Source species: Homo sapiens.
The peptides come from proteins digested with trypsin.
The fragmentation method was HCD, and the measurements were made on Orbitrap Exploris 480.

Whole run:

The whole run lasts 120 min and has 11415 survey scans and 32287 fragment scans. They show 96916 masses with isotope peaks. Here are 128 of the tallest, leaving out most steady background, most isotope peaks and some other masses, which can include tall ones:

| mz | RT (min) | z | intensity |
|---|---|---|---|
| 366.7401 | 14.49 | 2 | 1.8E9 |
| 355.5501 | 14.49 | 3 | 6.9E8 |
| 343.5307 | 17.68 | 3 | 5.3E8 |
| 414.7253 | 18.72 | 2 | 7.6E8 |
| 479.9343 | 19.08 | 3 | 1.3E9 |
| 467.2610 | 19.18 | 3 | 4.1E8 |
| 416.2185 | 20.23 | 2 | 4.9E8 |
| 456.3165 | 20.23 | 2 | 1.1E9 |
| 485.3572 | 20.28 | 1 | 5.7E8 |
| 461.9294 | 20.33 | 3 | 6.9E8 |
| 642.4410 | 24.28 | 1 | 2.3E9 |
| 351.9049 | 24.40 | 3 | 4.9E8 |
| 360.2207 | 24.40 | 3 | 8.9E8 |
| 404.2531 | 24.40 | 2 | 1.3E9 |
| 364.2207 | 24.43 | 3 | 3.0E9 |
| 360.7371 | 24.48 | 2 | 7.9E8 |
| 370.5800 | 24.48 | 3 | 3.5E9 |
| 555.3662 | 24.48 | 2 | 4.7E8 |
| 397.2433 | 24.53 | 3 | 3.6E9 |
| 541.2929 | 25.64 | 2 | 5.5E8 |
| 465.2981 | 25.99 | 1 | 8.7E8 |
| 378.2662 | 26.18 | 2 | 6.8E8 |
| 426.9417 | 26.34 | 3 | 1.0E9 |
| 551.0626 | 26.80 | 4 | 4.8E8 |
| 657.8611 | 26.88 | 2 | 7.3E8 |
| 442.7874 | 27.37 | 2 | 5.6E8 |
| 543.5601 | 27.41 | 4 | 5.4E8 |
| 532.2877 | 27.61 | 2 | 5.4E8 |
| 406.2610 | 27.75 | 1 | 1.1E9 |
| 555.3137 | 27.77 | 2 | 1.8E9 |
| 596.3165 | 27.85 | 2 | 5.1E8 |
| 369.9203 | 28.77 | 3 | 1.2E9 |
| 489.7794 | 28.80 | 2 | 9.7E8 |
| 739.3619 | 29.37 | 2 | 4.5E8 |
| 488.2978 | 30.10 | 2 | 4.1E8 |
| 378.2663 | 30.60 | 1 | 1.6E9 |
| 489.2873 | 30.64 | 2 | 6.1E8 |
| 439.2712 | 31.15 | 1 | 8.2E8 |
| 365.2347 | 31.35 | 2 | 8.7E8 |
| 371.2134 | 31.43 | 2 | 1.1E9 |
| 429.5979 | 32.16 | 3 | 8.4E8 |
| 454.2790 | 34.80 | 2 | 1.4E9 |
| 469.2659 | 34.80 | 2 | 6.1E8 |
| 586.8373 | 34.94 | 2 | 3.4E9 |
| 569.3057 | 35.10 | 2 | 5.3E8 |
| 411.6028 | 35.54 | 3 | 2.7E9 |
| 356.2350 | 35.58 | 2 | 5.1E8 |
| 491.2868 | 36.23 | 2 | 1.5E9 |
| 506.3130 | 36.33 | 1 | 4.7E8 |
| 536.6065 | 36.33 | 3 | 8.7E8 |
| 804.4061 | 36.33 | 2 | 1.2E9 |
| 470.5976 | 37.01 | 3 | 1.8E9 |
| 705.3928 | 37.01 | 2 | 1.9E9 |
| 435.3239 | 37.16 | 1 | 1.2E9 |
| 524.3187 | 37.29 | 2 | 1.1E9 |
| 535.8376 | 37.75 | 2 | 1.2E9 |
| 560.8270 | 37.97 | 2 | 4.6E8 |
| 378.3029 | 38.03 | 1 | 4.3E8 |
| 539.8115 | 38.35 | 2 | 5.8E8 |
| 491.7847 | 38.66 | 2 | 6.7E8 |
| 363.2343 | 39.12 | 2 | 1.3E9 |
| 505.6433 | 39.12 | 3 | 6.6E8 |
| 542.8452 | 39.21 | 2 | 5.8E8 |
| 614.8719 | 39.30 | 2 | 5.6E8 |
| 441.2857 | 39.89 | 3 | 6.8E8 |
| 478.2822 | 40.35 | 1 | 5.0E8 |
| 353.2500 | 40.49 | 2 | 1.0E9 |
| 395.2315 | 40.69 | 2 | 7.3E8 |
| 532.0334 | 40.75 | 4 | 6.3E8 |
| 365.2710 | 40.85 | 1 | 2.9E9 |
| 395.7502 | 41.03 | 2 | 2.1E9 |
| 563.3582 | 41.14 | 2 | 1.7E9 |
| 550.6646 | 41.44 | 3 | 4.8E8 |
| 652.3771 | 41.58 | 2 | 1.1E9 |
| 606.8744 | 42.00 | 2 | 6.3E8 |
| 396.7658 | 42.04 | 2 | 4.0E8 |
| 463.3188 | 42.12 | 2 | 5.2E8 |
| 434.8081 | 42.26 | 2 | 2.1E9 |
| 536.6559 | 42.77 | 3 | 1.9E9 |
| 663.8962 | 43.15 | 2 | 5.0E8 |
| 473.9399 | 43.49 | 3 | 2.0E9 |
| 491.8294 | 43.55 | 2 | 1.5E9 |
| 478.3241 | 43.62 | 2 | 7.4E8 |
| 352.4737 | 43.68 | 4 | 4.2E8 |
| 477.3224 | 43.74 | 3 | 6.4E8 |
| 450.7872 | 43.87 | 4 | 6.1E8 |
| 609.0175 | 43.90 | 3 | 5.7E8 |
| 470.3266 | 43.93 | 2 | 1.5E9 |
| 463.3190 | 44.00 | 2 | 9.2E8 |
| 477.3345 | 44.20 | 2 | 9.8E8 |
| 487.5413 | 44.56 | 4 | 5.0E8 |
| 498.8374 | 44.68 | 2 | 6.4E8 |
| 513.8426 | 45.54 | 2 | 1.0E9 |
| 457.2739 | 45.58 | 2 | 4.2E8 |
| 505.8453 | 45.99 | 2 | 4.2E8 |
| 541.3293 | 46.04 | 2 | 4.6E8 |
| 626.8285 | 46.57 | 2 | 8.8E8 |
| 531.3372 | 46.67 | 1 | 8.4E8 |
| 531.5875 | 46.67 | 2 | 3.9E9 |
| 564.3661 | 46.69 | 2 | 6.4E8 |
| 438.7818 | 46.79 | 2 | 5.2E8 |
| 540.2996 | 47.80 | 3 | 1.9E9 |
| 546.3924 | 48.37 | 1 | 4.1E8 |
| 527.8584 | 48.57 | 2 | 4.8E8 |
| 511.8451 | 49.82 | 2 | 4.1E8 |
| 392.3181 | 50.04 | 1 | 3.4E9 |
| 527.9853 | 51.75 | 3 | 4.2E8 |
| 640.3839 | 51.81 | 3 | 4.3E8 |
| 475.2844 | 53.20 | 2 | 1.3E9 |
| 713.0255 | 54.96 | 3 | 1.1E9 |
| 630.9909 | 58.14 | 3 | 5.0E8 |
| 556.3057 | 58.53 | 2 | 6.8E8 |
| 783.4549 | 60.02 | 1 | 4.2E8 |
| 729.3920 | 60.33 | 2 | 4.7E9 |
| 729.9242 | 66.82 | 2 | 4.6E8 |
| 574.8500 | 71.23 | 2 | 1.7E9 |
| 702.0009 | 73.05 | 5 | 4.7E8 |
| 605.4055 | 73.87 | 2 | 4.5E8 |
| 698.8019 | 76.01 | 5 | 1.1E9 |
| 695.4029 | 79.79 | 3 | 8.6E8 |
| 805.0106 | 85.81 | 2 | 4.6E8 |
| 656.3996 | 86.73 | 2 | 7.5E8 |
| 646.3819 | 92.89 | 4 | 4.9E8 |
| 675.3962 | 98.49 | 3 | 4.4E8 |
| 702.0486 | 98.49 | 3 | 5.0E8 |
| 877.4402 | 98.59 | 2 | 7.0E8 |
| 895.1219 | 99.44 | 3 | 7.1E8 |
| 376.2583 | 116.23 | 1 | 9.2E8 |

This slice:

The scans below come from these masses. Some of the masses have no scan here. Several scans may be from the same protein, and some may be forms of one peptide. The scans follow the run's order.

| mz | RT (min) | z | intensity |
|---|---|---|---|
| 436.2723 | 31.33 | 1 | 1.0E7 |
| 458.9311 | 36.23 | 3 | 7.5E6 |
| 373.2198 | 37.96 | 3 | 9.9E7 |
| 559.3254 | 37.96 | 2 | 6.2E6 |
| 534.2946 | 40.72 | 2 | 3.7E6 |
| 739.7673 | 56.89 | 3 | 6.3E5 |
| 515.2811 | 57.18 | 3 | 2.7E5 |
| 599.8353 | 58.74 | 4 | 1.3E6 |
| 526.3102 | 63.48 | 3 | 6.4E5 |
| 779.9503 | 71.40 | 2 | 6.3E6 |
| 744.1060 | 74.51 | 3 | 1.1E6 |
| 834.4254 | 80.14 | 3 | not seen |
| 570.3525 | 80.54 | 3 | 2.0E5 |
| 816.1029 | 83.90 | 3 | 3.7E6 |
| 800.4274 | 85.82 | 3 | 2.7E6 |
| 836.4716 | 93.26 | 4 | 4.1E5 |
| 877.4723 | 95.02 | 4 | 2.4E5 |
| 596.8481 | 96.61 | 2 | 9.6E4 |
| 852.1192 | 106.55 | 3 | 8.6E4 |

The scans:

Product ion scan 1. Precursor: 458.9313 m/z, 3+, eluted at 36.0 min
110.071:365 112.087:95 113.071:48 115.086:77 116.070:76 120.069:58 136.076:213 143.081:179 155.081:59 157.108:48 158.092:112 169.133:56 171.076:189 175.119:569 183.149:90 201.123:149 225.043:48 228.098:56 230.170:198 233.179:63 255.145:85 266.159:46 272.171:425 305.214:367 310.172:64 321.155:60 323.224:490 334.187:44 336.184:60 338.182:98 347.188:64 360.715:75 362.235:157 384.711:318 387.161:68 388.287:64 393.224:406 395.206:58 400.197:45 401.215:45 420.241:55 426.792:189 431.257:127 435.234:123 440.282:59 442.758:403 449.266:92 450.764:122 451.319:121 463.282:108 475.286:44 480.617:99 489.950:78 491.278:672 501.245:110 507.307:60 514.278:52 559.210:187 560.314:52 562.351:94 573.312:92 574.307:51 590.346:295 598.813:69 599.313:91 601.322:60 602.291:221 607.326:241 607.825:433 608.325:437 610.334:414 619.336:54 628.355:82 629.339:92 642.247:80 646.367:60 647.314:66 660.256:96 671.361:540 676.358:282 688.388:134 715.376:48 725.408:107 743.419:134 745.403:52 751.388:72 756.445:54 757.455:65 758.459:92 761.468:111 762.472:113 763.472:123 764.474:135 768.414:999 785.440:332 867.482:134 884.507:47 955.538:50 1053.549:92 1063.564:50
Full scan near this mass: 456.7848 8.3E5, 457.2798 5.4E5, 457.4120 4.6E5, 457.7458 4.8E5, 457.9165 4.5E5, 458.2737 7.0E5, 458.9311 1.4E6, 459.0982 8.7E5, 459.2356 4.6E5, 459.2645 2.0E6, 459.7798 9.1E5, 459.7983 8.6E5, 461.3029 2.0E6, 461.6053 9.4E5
ID: (+304.21)-GEVPPRYPR
Assignment confidence: 99%
Source protein: Hemopexin (HPX, P02790)
Ions assigned: imm(R-NH3) (112.09), imm(Y) (136.08), y_1-H2O+ (157.11), y_1-NH3+ (158.09), y_1+ (175.12), y_2-NH3+ (255.15), y_2+ (272.17), tag ion (305.21), y_5-NH3++ (336.18), b_1+ (362.24), y_6-NH3++ (384.71), y_6++ (393.22), y_3+ (435.23), y_7++ (442.76), a_2+ (463.28), b_2+ (491.28), internal PPRY (514.28), a_3+ (562.35), y_4-NH3+ (574.31), b_3+ (590.35), y_5-NH3+ (671.36), y_5+ (688.39), y_6-NH3+ (768.41), y_6+ (785.44), y_7-NH3+ (867.48), y_7+ (884.51)

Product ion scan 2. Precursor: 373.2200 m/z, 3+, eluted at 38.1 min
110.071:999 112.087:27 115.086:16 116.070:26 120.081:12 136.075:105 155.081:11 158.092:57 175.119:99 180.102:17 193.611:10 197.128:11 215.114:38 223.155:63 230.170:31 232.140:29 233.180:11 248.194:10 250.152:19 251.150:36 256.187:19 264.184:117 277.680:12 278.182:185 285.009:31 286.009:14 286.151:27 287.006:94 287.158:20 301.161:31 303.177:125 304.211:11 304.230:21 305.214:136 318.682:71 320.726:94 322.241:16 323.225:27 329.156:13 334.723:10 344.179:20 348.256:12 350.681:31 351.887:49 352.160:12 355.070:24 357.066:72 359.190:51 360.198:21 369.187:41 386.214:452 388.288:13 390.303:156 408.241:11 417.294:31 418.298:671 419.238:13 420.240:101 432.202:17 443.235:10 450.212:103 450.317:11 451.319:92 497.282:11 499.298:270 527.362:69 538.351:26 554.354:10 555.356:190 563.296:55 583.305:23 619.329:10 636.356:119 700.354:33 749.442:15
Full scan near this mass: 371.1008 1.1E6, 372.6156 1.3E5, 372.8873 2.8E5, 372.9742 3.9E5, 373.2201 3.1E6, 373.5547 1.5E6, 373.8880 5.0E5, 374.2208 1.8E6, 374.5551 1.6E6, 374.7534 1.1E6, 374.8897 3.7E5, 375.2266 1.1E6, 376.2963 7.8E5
ID: (+304.21)-LHIM(+15.99)AGR
Assignment confidence: 90%
Close rivals: (+304.21)-IHLM(+15.99)AGR (5%)
Source protein: Hemopexin (HPX, P02790) (or a close relative)
Ions assigned, assuming the first: imm(H) (110.07), imm(R-NH3) (112.09), y_1-NH3+ (158.09), y_1+ (175.12), y_2-NH3+ (215.11), internal HI-CO (223.16), y_2+ (232.14), internal HI (251.15), b_2++ (278.18), y_3-NH3+ (286.15), y_3+ (303.18), tag ion (305.21), y_6-CH4SO++ (318.68), b_3++ (334.72), y_6++ (350.68), parent-CH4SO+++ (351.89), y_4-CH4SO+ (386.21), a_1+ (390.30), b_4++ (408.24), b_1+ (418.30), y_4-H2O+ (432.20), y_4+ (450.21), y_5-CH4SO+ (499.30), a_2+ (527.36), b_2+ (555.36), y_5+ (563.30), y_6-CH4SO+ (636.36), y_6+ (700.35)

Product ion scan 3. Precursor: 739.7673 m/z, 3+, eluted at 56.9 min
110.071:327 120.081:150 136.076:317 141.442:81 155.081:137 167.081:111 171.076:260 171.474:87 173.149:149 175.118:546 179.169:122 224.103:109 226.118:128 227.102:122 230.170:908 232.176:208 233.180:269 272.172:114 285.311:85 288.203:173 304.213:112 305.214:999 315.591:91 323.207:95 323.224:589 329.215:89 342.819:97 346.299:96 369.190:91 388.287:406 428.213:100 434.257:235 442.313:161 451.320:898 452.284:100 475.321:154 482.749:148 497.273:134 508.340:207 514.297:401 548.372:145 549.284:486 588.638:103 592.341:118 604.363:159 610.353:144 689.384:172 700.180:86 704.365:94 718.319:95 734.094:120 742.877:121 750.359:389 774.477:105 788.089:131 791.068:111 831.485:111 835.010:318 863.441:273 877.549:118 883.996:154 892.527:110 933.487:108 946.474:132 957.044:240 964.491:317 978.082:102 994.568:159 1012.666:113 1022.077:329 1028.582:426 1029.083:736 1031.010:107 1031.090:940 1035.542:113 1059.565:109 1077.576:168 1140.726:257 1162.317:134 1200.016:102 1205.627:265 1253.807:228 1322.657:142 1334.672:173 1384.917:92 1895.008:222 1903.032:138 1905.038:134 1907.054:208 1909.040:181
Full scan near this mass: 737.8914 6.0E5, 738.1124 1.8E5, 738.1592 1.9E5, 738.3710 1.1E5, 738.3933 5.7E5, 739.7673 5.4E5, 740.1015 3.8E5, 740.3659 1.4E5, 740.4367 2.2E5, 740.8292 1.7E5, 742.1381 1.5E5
ID: (+304.21)-EDSNLTLQEK(+304.21)K(+304.21)
Assignment confidence: 99%
Source protein: Ras GTPase-activating-like protein IQGAP1 (IQGAP1, P46940)
Ions assigned: tag ion (305.21), b_1+ (434.26), y_2++ (442.31), y_1+ (451.32), b_2+ (549.28), parent-NH3+++ (734.09), b_4+ (750.36), y_9++ (835.01), b_5+ (863.44), b_10++ (884.00), y_10++ (892.53), b_6-H2O+ (946.47), b_6+ (964.49), y_3+ (1012.67), b_7-H2O+ (1059.57), b_7+ (1077.58), y_4+ (1140.73), b_8+ (1205.63), y_5+ (1253.81), b_9+ (1334.67)

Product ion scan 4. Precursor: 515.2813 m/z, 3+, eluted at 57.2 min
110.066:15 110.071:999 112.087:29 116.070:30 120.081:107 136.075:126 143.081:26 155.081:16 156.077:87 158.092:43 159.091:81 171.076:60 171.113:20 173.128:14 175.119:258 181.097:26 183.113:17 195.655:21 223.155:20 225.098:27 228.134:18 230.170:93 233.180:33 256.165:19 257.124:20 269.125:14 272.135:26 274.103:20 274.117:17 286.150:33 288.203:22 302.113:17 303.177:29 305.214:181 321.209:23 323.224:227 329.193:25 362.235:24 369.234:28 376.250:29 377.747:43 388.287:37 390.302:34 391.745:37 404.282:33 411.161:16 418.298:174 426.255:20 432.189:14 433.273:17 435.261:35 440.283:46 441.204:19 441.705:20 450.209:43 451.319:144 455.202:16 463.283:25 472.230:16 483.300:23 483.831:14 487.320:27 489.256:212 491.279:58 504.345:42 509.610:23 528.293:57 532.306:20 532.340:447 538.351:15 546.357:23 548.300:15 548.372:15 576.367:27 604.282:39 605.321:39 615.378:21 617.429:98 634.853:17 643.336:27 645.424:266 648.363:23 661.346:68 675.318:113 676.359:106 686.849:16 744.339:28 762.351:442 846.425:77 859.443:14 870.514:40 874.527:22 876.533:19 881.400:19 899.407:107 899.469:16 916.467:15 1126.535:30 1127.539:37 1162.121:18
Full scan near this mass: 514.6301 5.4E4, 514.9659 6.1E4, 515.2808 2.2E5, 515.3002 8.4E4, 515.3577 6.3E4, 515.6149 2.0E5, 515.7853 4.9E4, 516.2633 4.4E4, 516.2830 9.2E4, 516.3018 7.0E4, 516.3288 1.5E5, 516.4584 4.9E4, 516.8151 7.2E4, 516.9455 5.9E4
ID: (+304.21)-LNLHSADWQR
Assignment confidence: 99%
Source protein: Dystrophin (DMD, P11532)
Ions assigned: imm(H) (110.07), imm(R-NH3) (112.09), y_1-NH3+ (158.09), imm(W) (159.09), y_1+ (175.12), internal HS (225.10), internal NL (228.13), internal SAD (274.10), internal DW-CO (274.12), y_2-NH3+ (286.15), internal DW (302.11), y_2+ (303.18), tag ion (305.21), a_1+ (390.30), b_4++ (391.75), internal HSAD (411.16), b_1+ (418.30), b_5-H2O++ (426.26), b_5++ (435.26), y_7-H2O++ (441.20), y_7-H2O++ 13C (441.71), y_7++ (450.21), y_3-NH3+ (472.23), y_3+ (489.26), a_2+ (504.35), parent-NH3+++ (509.61), b_7++ (528.29), b_2+ (532.34), y_4+ (604.28), a_3+ (617.43), b_3+ (645.42), y_5+ (675.32), b_9-H2O++ (676.36), y_6-H2O+ (744.34), y_6+ (762.35), y_7-H2O+ (881.40), y_7+ (899.41), y_9+ (1126.54), y_9+ 13C (1127.54)

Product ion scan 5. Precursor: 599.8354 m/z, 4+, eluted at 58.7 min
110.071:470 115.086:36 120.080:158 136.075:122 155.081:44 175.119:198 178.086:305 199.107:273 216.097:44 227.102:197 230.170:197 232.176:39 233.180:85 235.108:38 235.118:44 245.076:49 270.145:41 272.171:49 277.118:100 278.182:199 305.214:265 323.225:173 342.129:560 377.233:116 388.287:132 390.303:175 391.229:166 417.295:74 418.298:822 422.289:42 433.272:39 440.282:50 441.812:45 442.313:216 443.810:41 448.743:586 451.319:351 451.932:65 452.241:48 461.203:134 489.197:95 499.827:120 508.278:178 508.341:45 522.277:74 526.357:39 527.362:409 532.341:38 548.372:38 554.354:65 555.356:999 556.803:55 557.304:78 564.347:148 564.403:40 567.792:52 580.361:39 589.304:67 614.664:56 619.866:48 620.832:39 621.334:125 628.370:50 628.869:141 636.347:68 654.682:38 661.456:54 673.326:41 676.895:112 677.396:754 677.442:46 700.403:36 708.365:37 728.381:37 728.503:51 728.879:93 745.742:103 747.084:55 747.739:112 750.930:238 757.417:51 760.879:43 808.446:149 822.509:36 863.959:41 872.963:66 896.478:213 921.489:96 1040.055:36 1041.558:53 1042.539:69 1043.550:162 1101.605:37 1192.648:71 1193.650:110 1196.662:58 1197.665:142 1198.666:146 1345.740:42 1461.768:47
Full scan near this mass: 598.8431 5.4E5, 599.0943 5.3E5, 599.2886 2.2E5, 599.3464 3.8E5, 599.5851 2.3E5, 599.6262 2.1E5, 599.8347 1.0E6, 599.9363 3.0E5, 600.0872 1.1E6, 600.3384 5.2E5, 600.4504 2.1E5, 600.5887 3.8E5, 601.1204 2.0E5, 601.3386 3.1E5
ID: (+304.21)-LHPEDFPEEDK(+304.21)K(+304.21)
Assignment confidence: 99%
Source protein: NADH dehydrogenase [ubiquinone] 1 subunit C2 (NDUFC2, O95298)
Ions assigned: imm(H) (110.07), imm(F) (120.08), internal PE-CO (199.11), internal PE (227.10), internal HP (235.12), internal ED (245.08), b_2++ (278.18), tag ion (305.21), internal PED (342.13), a_1+ (390.30), b_4++ (391.23), b_1+ (418.30), y_2++ (442.31), b_5++ (448.74), y_1+ (451.32), y_6+++ (451.93), internal PEDF (489.20), y_3++ (499.83), b_6++ (522.28), a_2+ (527.36), b_2+ (555.36), y_4++ (564.35), y_10+++ (614.66), y_5-H2O++ (619.87), y_5++ (628.87), y_6++ (677.40), y_7++ (750.93), y_8++ (808.45), y_9-H2O++ (863.96), y_9++ (872.96), b_5+ (896.48), y_10++ (921.49), b_6+ (1043.55), parent++ (1198.67)

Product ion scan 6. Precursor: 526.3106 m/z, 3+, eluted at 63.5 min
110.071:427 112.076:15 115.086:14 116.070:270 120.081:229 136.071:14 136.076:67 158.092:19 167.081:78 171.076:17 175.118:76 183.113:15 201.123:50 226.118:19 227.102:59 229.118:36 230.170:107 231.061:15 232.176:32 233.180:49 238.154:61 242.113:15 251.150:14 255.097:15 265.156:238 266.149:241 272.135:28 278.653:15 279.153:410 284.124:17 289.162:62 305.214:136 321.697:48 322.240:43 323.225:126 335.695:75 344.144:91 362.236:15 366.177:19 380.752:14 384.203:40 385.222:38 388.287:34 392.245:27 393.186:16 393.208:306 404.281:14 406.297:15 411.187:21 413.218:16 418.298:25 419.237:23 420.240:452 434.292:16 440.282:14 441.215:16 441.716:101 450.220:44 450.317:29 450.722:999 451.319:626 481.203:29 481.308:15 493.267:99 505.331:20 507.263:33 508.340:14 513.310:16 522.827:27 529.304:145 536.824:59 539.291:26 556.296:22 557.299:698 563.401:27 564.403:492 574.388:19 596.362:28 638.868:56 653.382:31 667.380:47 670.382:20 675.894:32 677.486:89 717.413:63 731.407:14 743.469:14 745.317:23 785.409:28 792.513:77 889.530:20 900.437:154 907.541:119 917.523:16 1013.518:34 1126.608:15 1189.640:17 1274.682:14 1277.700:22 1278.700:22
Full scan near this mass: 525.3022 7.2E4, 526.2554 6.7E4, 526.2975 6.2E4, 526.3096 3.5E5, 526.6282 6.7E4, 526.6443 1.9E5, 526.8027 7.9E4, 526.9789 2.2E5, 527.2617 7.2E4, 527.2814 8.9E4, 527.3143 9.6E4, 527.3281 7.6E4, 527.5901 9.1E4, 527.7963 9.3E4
ID: (+304.21)-DHIN(+0.98)DIIK(+304.21)
Assignment confidence: 99%
Source protein: Ras GTPase-activating-like protein IQGAP1 (IQGAP1, P46940)
Ions assigned: imm(H) (110.07), internal IN(+0.98)-CO (201.12), internal IN(+0.98) (229.12), internal N(+0.98)D (231.06), internal HI (251.15), b_2++ (279.15), tag ion (305.21), b_3++ (335.70), internal IN(+0.98)D (344.14), internal HIN(+0.98) (366.18), b_4-H2O++ (384.20), a_1+ (392.25), b_4++ (393.21), b_1+ (420.24), y_1-NH3+ (434.29), b_5-H2O++ (441.72), b_5++ (450.72), y_1+ (451.32), internal HIN(+0.98)D (481.20), b_6++ (507.26), a_2+ (529.30), b_2-H2O+ (539.29), b_2+ (557.30), y_2+ (564.40), b_3+ (670.38), y_3+ (677.49), b_4+ (785.41), y_4+ (792.51), y_5-H2O+ (889.53), b_5+ (900.44), y_5+ (907.54), b_6+ (1013.52), b_7+ (1126.61)

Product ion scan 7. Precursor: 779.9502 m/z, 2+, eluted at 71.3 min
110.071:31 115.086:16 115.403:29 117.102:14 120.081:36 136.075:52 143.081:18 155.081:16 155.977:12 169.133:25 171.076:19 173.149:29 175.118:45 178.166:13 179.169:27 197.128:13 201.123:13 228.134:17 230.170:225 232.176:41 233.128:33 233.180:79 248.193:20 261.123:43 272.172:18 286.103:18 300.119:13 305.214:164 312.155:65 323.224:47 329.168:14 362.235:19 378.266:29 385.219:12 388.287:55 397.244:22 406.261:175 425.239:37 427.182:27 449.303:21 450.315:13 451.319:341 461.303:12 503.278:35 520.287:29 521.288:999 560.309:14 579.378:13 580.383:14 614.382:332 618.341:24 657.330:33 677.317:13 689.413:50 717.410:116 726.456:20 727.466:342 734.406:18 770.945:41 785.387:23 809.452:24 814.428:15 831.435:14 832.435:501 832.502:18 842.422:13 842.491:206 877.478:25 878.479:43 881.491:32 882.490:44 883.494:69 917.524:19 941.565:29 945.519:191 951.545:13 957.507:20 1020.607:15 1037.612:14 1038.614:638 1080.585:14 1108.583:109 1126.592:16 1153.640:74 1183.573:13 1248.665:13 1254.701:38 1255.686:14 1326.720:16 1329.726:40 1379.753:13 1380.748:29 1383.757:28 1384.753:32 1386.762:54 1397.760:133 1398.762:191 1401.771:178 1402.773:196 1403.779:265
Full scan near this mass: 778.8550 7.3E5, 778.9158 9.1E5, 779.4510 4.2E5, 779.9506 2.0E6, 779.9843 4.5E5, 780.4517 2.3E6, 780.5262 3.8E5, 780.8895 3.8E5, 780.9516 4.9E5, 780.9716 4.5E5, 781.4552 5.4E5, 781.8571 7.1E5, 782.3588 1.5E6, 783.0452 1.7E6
ID: (+304.21)-TDPVDIYK(+304.21)
Assignment confidence: 99%
Source protein: Ras GTPase-activating-like protein IQGAP1 (IQGAP1, P46940)
Ions assigned: imm(Y) (136.08), internal PV-CO (169.13), internal PV (197.13), tag ion (305.21), internal DPV (312.16), a_1+ (378.27), b_1+ (406.26), internal PVDI (425.24), internal DPVD (427.18), y_1+ (451.32), b_2-H2O+ (503.28), b_2+ (521.29), y_2+ (614.38), b_3+ (618.34), a_4+ (689.41), b_4+ (717.41), y_3+ (727.47), parent-H2O++ (770.95), b_5-H2O+ (814.43), b_5+ (832.44), y_4+ (842.49), a_6+ (917.52), y_5+ (941.57), b_6+ (945.52), y_6-H2O+ (1020.61), y_6+ (1038.61), a_7+ (1080.59), b_7+ (1108.58), y_7+ (1153.64)

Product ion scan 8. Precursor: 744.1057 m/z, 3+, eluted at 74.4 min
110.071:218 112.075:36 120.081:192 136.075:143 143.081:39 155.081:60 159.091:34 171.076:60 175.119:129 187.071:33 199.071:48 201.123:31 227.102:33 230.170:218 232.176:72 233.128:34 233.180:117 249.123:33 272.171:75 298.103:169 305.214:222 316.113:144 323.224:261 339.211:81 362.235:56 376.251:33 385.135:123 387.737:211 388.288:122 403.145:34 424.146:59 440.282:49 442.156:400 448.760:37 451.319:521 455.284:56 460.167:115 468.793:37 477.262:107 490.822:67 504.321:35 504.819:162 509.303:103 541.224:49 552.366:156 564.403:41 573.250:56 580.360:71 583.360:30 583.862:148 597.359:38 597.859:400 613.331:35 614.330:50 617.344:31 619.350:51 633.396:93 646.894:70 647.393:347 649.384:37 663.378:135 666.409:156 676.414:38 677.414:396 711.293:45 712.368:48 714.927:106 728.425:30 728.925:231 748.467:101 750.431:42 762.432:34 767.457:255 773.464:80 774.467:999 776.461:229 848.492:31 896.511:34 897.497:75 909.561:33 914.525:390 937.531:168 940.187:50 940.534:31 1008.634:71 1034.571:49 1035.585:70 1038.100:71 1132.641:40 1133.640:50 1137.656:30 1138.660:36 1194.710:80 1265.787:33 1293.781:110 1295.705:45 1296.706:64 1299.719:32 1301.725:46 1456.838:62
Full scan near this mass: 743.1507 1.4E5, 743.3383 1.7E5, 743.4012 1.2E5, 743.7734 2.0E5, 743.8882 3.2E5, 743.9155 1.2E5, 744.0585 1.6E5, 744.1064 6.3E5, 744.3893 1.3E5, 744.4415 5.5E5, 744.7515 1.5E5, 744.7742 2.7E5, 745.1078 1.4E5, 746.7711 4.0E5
ID: (+304.21)-GDK(+304.21)VWVYPPEK(+304.21)
Assignment confidence: 99%
Source protein: Hemopexin (HPX, P02790)
Ions assigned: imm(Y) (136.08), imm(W) (159.09), tag ion (305.21), y_3++ (339.21), b_1+ (362.24), y_4++ (387.74), y_1+ (451.32), b_3++ (455.28), b_2+ (477.26), b_4++ (504.82), y_2+ (580.36), b_5++ (597.86), b_6++ (647.39), y_3+ (677.41), b_7++ (728.93), y_4+ (774.47), b_3+ (909.56), y_5+ (937.53), b_4+ (1008.63), b_5+ (1194.71), a_6+ (1265.79), b_6+ (1293.78), b_7+ (1456.84)

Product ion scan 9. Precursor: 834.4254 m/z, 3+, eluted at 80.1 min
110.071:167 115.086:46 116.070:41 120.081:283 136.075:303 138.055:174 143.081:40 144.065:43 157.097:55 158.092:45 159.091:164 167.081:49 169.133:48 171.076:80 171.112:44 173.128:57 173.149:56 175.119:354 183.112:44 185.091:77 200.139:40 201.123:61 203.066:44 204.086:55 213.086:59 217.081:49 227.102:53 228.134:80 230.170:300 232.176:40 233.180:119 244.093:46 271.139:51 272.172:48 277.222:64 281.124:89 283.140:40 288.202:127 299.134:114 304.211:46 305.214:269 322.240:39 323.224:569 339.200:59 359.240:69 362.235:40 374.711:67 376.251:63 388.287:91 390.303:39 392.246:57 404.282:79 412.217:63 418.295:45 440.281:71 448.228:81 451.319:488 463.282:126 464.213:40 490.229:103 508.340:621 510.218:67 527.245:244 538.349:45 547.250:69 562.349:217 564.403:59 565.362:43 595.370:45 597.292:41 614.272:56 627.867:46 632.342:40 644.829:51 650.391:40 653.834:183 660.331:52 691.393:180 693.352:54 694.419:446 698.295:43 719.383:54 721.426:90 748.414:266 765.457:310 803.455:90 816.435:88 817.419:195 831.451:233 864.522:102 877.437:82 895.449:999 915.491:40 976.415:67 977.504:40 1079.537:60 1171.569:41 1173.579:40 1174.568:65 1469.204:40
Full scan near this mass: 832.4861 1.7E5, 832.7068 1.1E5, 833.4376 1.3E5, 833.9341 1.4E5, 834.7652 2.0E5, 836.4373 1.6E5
ID: (+304.21)-SAVEGM(+15.99)PSNLDSEVAWGK(+304.21)
Assignment confidence: 90%
Source protein: Dystrophin (DMD, P11532)
Ions assigned: imm(W) (159.09), internal PSN-H2O (281.12), internal PSN (299.13), tag ion (305.21), y_3-NH3++ (339.20), b_1+ (392.25), internal PSNL (412.22), y_1+ (451.32), b_2+ (463.28), y_2+ (508.34), internal PSNLD (527.25), b_3+ (562.35), internal PSNLDS (614.27), b_4+ (691.39), y_3+ (694.42), b_5+ (748.41), y_4+ (765.46), b_6-CH4SO+ (831.45), y_5+ (864.52), y_13++ (877.44), b_6+ (895.45), b_8+ (1079.54)

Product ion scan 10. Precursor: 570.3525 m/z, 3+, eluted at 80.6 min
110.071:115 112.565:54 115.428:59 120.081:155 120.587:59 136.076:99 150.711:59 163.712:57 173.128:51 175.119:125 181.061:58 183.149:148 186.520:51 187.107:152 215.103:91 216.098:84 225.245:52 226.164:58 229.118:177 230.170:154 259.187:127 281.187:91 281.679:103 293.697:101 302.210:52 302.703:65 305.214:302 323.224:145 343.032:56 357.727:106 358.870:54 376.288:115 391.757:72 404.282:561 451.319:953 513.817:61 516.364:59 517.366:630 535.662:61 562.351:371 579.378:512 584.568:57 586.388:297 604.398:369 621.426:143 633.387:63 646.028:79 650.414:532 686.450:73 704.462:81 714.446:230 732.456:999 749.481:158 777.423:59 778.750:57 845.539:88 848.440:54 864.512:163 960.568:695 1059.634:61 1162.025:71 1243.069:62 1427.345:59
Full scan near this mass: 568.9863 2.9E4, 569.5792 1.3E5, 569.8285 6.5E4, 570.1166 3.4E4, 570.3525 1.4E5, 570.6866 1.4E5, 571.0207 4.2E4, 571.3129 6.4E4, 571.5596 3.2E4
ID: (+304.21)-VLSQIDVAQK(+304.21)
Assignment confidence: 99%
Source protein: Dystrophin (DMD, P11532)
Ions assigned: internal DV-CO (187.11), internal DV (215.10), internal SQ (216.10), y_1++ (226.16), internal ID (229.12), y_2-NH3++ (281.68), tag ion (305.21), a_1+ (376.29), b_1+ (404.28), y_1+ (451.32), b_2+ (517.37), y_2-NH3+ (562.35), y_2+ (579.38), b_3-H2O+ (586.39), b_3+ (604.40), y_3-NH3+ (633.39), y_3+ (650.41), a_4+ (704.46), b_4-H2O+ (714.45), b_4+ (732.46), y_4+ (749.48), b_5+ (845.54), y_5+ (864.51), b_6+ (960.57), b_7+ (1059.63)

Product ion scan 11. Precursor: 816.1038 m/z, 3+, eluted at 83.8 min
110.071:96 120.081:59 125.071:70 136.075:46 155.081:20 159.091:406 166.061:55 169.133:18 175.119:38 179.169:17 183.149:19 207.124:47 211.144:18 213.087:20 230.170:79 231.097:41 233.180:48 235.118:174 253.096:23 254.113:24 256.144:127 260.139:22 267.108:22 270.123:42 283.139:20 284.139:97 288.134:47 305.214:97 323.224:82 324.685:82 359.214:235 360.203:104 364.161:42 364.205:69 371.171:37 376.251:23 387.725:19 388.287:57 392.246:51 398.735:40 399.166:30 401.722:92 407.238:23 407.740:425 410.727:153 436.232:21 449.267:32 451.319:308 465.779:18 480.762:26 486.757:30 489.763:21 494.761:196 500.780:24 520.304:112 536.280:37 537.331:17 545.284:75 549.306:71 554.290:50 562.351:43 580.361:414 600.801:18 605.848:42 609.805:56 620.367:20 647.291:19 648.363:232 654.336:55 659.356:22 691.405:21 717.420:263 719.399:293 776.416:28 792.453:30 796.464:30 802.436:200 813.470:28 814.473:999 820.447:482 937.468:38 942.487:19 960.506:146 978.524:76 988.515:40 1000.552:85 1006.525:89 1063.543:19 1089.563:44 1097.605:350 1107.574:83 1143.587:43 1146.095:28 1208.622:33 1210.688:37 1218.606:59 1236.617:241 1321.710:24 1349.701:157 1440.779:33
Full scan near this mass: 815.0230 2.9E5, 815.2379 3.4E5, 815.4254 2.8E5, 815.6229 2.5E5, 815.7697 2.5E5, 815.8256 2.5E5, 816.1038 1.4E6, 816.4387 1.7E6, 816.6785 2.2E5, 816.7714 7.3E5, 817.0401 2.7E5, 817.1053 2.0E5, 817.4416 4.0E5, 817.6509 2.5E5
ID: (+304.21)-SGAQATWTELPWPHEK(+304.21)
Assignment confidence: 99%
Source protein: Hemopexin (HPX, P02790)
Ions assigned: imm(H) (110.07), imm(W) (159.09), internal LP-CO (183.15), internal PH-CO (207.12), internal LP (211.14), internal TE-H2O (213.09), internal TE (231.10), internal PH (235.12), internal PW-CO (256.14), internal TW-CO (260.14), internal HE (267.11), internal TW-H2O (270.12), internal PW (284.14), internal TW (288.13), tag ion (305.21), y_3++ (359.21), internal PHE (364.16), b_1+ (392.25), y_4-H2O++ (398.74), y_4++ (407.74), b_2+ (449.27), y_1+ (451.32), y_5++ (500.78), b_3+ (520.30), y_6++ (549.31), y_2-H2O+ (562.35), y_2+ (580.36), y_7++ (605.85), a_4+ (620.37), internal PWPHE (647.29), b_4+ (648.36), a_5+ (691.41), y_3+ (717.42), b_5+ (719.40), a_6+ (792.45), y_4-H2O+ (796.46), b_6-H2O+ (802.44), y_4+ (814.47), b_6+ (820.45), a_7+ (978.52), b_7-H2O+ (988.52), y_5+ (1000.55), b_7+ (1006.53), b_8-H2O+ (1089.56), y_6+ (1097.61), b_8+ (1107.57), a_9+ (1208.62), y_7+ (1210.69), b_9-H2O+ (1218.61), b_9+ (1236.62), y_8-H2O+ (1321.71), b_10+ (1349.70), y_9+ (1440.78)

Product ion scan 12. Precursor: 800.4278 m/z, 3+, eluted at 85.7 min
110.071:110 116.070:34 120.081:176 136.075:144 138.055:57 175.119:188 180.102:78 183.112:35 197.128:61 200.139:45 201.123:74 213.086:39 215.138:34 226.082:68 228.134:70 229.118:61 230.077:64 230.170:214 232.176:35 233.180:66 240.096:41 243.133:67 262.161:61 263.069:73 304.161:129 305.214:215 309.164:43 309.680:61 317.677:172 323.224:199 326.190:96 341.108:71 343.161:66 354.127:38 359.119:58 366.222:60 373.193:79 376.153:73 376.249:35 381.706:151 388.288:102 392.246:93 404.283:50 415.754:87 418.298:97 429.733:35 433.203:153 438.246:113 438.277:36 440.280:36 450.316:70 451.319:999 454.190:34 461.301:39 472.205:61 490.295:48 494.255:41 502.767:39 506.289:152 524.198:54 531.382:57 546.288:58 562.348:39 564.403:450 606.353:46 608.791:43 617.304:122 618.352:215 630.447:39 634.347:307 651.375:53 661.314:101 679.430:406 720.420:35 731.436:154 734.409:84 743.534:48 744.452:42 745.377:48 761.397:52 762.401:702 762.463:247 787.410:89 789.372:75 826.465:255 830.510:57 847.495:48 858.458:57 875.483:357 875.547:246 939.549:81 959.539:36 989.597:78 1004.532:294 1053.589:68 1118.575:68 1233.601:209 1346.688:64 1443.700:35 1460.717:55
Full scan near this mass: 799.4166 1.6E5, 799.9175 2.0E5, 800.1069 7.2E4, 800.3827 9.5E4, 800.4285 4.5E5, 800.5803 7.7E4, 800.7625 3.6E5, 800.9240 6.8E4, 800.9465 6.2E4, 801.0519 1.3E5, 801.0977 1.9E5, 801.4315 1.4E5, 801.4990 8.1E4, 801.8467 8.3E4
ID: (+304.21)-SNQQLENDLNLM(+15.99)DIK(+304.21)
Assignment confidence: 99%
Source protein: Ras GTPase-activating-like protein IQGAP1 (IQGAP1, P46940)
Ions assigned: internal LN-CO (200.14), internal DL-CO (201.12), internal LE-CO (215.14), internal LN (228.13), internal DL (229.12), internal ND (230.08), internal LE (243.13), internal M(+15.99)D (263.07), tag ion (305.21), internal END-H2O (341.11), internal NDL (343.16), internal END (359.12), internal LM(+15.99)D (376.15), b_1+ (392.25), y_1+ (451.32), internal LEND (472.21), b_2+ (506.29), y_2+ (564.40), a_3+ (606.35), b_3+ (634.35), y_3+ (679.43), a_4+ (734.41), b_4-NH3+ (745.38), b_4+ (762.40), y_4-CH4SO+ (762.46), y_4+ (826.47), a_5+ (847.50), b_5-NH3+ (858.46), b_5+ (875.48), y_5-CH4SO+ (875.55), y_5+ (939.55), y_6-CH4SO+ (989.60), b_6+ (1004.53), y_6+ (1053.59), b_7+ (1118.58), b_8+ (1233.60), b_9+ (1346.69), b_10-NH3+ (1443.70), b_10+ (1460.72)

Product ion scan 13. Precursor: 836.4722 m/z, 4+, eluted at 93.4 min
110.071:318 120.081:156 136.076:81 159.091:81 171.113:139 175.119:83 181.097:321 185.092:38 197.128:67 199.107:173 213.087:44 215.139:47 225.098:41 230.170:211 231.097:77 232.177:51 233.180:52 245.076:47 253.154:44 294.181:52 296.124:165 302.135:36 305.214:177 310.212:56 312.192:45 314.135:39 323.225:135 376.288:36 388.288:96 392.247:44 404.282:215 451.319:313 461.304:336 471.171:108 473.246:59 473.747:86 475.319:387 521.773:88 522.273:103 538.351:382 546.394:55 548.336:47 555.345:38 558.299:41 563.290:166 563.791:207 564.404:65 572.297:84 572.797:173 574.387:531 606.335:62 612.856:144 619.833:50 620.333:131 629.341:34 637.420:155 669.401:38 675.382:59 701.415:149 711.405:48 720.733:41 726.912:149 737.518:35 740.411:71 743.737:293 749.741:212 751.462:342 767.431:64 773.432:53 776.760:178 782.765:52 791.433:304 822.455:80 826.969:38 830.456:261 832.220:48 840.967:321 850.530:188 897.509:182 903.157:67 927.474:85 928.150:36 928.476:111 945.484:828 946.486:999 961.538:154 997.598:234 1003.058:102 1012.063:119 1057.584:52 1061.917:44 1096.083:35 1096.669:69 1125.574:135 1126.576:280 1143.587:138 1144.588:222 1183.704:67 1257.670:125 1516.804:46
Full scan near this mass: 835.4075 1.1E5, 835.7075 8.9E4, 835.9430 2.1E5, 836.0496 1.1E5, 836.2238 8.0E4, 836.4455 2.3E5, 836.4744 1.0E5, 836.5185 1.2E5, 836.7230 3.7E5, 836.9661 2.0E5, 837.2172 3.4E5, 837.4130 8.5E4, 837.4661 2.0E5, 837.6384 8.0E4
ID: (+304.21)-SGVEK(+304.21)DLDEVLQTHSVFVNVSK(+304.21)
Assignment confidence: 99%
Source protein: Ribosome maturation protein SBDS (SBDS, Q9Y3A5)
Ions assigned: imm(H) (110.07), imm(F) (120.08), tag ion (305.21), b_1+ (392.25), y_1+ (451.32), y_2+ (538.35), b_3+ (548.34), b_5++ (555.35), b_6++ (612.86), y_3+ (637.42), b_7++ (669.40), y_10++ (711.41), b_14+++ (720.73), b_8++ (726.91), b_15+++ (749.74), y_4+ (751.46), b_16+++ (782.77), b_9++ (791.43), parent-NH3++++ (832.22), b_10++ (840.97), y_5+ (850.53), b_11++ (897.51), b_12++ (961.54), y_6+ (997.60), b_13-H2O++ (1003.06), b_13++ (1012.06), y_7+ (1096.67), y_8+ (1183.70)

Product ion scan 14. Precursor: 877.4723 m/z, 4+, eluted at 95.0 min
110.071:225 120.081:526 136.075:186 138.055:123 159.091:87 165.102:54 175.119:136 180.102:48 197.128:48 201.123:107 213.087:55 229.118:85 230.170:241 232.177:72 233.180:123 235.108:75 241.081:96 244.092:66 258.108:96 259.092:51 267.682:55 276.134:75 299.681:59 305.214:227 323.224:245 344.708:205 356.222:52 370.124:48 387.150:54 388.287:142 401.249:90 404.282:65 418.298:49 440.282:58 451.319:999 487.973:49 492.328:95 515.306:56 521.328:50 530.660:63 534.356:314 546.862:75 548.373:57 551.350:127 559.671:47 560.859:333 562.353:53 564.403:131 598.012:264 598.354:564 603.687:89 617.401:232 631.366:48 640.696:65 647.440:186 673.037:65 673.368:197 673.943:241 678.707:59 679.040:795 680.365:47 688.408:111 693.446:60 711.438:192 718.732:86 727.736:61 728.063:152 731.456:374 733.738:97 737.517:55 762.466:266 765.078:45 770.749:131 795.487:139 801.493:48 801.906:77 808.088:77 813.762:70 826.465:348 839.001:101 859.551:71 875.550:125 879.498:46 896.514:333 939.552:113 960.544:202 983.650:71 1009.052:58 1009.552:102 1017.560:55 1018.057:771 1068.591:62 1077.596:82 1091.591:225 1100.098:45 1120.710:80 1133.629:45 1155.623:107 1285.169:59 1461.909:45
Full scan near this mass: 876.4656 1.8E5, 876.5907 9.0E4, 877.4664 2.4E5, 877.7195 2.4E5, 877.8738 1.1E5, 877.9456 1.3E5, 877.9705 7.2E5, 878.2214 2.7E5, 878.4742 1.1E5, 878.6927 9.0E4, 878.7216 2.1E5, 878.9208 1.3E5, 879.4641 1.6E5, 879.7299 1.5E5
ID: (+304.21)-K(+304.21)FVHLLDQSDQDFQEELDLM(+15.99)K(+304.21)
Assignment confidence: 99%
Source protein: Ras GTPase-activating-like protein IQGAP1 (IQGAP1, P46940)
Ions assigned: imm(H) (110.07), imm(F) (120.08), internal LD-CO (201.12), internal LD (229.12), internal EE-H2O (241.08), internal DQ (244.09), internal QE (258.11), internal EE (259.09), y_2-CH4SO++ (267.68), internal FQ (276.13), y_2++ (299.68), tag ion (305.21), y_3++ (356.22), internal QEE (387.15), y_1+ (451.32), b_7+++ (487.97), b_3++ (492.33), b_8+++ (530.66), y_2-CH4SO+ (534.36), b_9+++ (559.67), b_4++ (560.86), b_10+++ (598.01), y_2+ (598.35), b_5++ (617.40), b_11+++ (640.70), y_3-CH4SO+ (647.44), b_6++ (673.94), b_12+++ (679.04), y_3+ (711.44), b_13+++ (728.06), b_7++ (731.46), b_1+ (737.52), y_4-CH4SO+ (762.47), b_14+++ (770.75), b_8++ (795.49), b_15+++ (813.76), y_4+ (826.47), b_9++ (839.00), y_5-CH4SO+ (875.55), b_10++ (896.51), y_5+ (939.55), b_11++ (960.54), b_3+ (983.65), b_12-H2O++ (1009.05), b_12-NH3++ (1009.55), b_12++ (1018.06), y_6+ (1068.59), b_13++ (1091.59), b_4+ (1120.71), y_7-CH4SO+ (1133.63), b_14++ (1155.62), b_7+ (1461.91)

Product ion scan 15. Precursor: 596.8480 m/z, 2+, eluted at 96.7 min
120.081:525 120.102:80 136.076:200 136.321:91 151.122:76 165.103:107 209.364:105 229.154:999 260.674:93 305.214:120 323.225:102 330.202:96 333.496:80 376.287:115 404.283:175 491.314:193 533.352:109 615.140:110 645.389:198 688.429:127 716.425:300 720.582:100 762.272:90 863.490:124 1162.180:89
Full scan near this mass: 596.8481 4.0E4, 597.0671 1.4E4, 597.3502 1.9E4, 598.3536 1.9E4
ID: (+304.21)-VSPGAFTPL
Assignment confidence: 99%
Source protein: Decorin (DCN, P07585)
Ions assigned: imm(F) (120.08), y_2+ (229.15), tag ion (305.21), y_3+ (330.20), a_1+ (376.29), b_1+ (404.28), b_2+ (491.31), b_4+ (645.39), a_5+ (688.43), b_5+ (716.43), b_6+ (863.49)

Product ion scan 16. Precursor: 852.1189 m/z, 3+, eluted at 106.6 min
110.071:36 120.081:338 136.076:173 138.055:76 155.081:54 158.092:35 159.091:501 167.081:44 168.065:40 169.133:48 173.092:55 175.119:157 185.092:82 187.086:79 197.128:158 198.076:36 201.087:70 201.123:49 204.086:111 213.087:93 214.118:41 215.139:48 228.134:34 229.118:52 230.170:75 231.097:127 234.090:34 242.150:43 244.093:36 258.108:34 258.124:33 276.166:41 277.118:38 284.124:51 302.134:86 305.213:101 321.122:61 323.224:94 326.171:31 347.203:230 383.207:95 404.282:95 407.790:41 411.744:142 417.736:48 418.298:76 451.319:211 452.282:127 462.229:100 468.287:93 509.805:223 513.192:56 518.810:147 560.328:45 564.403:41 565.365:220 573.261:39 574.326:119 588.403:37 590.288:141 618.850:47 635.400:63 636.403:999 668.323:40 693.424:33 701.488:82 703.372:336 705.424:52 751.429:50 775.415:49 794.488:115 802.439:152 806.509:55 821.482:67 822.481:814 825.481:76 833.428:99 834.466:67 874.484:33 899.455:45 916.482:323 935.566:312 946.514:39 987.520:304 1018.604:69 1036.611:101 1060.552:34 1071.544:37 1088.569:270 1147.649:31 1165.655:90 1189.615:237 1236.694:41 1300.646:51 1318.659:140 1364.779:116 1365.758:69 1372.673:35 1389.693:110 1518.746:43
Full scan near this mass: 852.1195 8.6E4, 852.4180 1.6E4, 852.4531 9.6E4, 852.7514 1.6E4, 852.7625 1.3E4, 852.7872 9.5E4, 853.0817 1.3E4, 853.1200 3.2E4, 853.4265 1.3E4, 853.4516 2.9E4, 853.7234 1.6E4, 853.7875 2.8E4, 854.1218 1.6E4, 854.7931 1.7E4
ID: (+304.21)-FLAWLTEAETTANVLQDATR
Assignment confidence: 99%
Source protein: Dystrophin (DMD, P11532)
Ions assigned: imm(F) (120.08), internal TA-H2O (155.08), y_1-NH3+ (158.09), imm(W) (159.09), internal TA (173.09), y_1+ (175.12), internal LT-H2O (197.13), internal EA (201.09), internal TE-H2O (213.09), internal NV (214.12), internal LT (215.14), internal TE (231.10), internal LQ (242.15), internal QD (244.09), internal AW (258.12), y_2+ (276.17), internal TEA-H2O (284.12), internal TEA (302.13), tag ion (305.21), y_3+ (347.20), b_1+ (452.28), y_4+ (462.23), b_2+ (565.37), y_5-NH3+ (573.26), y_5+ (590.29), b_3+ (636.40), y_6+ (703.37), a_4+ (794.49), y_7+ (802.44), b_4+ (822.48), y_8-NH3+ (899.46), y_8+ (916.48), b_5+ (935.57), y_9+ (987.52), b_6-H2O+ (1018.60), b_6+ (1036.61), y_10-NH3+ (1071.54), y_10+ (1088.57), b_7-H2O+ (1147.65), b_7+ (1165.66), y_11+ (1189.62), b_8+ (1236.69), y_12-H2O+ (1300.65), y_12+ (1318.66), y_13-NH3+ (1372.67), y_13+ (1389.69), y_14+ (1518.75)

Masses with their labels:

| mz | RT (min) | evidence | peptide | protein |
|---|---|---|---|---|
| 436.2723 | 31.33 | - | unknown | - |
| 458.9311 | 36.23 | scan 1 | (+304.21)-GEVPPRYPR | HPX |
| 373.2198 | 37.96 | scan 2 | (+304.21)-LHIM(+15.99)AGR | HPX (or a close relative) |
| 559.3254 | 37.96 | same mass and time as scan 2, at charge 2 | (+304.21)-LHIM(+15.99)AGR | HPX (or a close relative) |
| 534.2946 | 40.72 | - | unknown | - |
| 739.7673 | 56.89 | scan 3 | (+304.21)-EDSNLTLQEK(+304.21)K(+304.21) | IQGAP1 |
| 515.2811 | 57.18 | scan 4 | (+304.21)-LNLHSADWQR | DMD |
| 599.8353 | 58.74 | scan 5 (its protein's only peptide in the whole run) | (+304.21)-LHPEDFPEEDK(+304.21)K(+304.21) | NDUFC2 (rests on one peptide) |
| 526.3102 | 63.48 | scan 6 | (+304.21)-DHIN(+0.98)DIIK(+304.21) | IQGAP1 |
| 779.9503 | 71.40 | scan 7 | (+304.21)-TDPVDIYK(+304.21) | IQGAP1 |
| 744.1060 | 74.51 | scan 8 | (+304.21)-GDK(+304.21)VWVYPPEK(+304.21) | HPX |
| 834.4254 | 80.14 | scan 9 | (+304.21)-SAVEGM(+15.99)PSNLDSEVAWGK(+304.21) | DMD |
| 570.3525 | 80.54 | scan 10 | (+304.21)-VLSQIDVAQK(+304.21) | DMD |
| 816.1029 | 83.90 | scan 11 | (+304.21)-SGAQATWTELPWPHEK(+304.21) | HPX |
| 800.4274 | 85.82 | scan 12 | (+304.21)-SNQQLENDLNLM(+15.99)DIK(+304.21) | IQGAP1 |
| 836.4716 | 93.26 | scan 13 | (+304.21)-SGVEK(+304.21)DLDEVLQTHSVFVNVSK(+304.21) | SBDS |
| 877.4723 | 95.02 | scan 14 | (+304.21)-K(+304.21)FVHLLDQSDQDFQEELDLM(+15.99)K(+304.21) | IQGAP1 |
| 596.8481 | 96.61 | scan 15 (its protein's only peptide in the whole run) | (+304.21)-VSPGAFTPL | DCN (rests on one peptide) |
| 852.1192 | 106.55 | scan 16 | (+304.21)-FLAWLTEAETTANVLQDATR | DMD |

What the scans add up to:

- Scans 1, 2, 8 and 11: 4 peptides of Hemopexin (HPX, P02790). These scans cover residues 113-123, 214-222, 372-378 and 387-402 of its 462 residues. 1 of the peptides could also come from a close relative.
- Scans 3, 6, 7, 12 and 14: 5 peptides of Ras GTPase-activating-like protein IQGAP1 (IQGAP1, P46940). These scans cover residues 834-841, 871-891, 902-916, 1089-1096 and 1446-1456 of its 1657 residues.
- Scans 4, 9, 10 and 16: 4 peptides of Dystrophin (DMD, P11532). These scans cover residues 1440-1449, 1598-1615, 2701-2720 and 2918-2927 of its 3685 residues.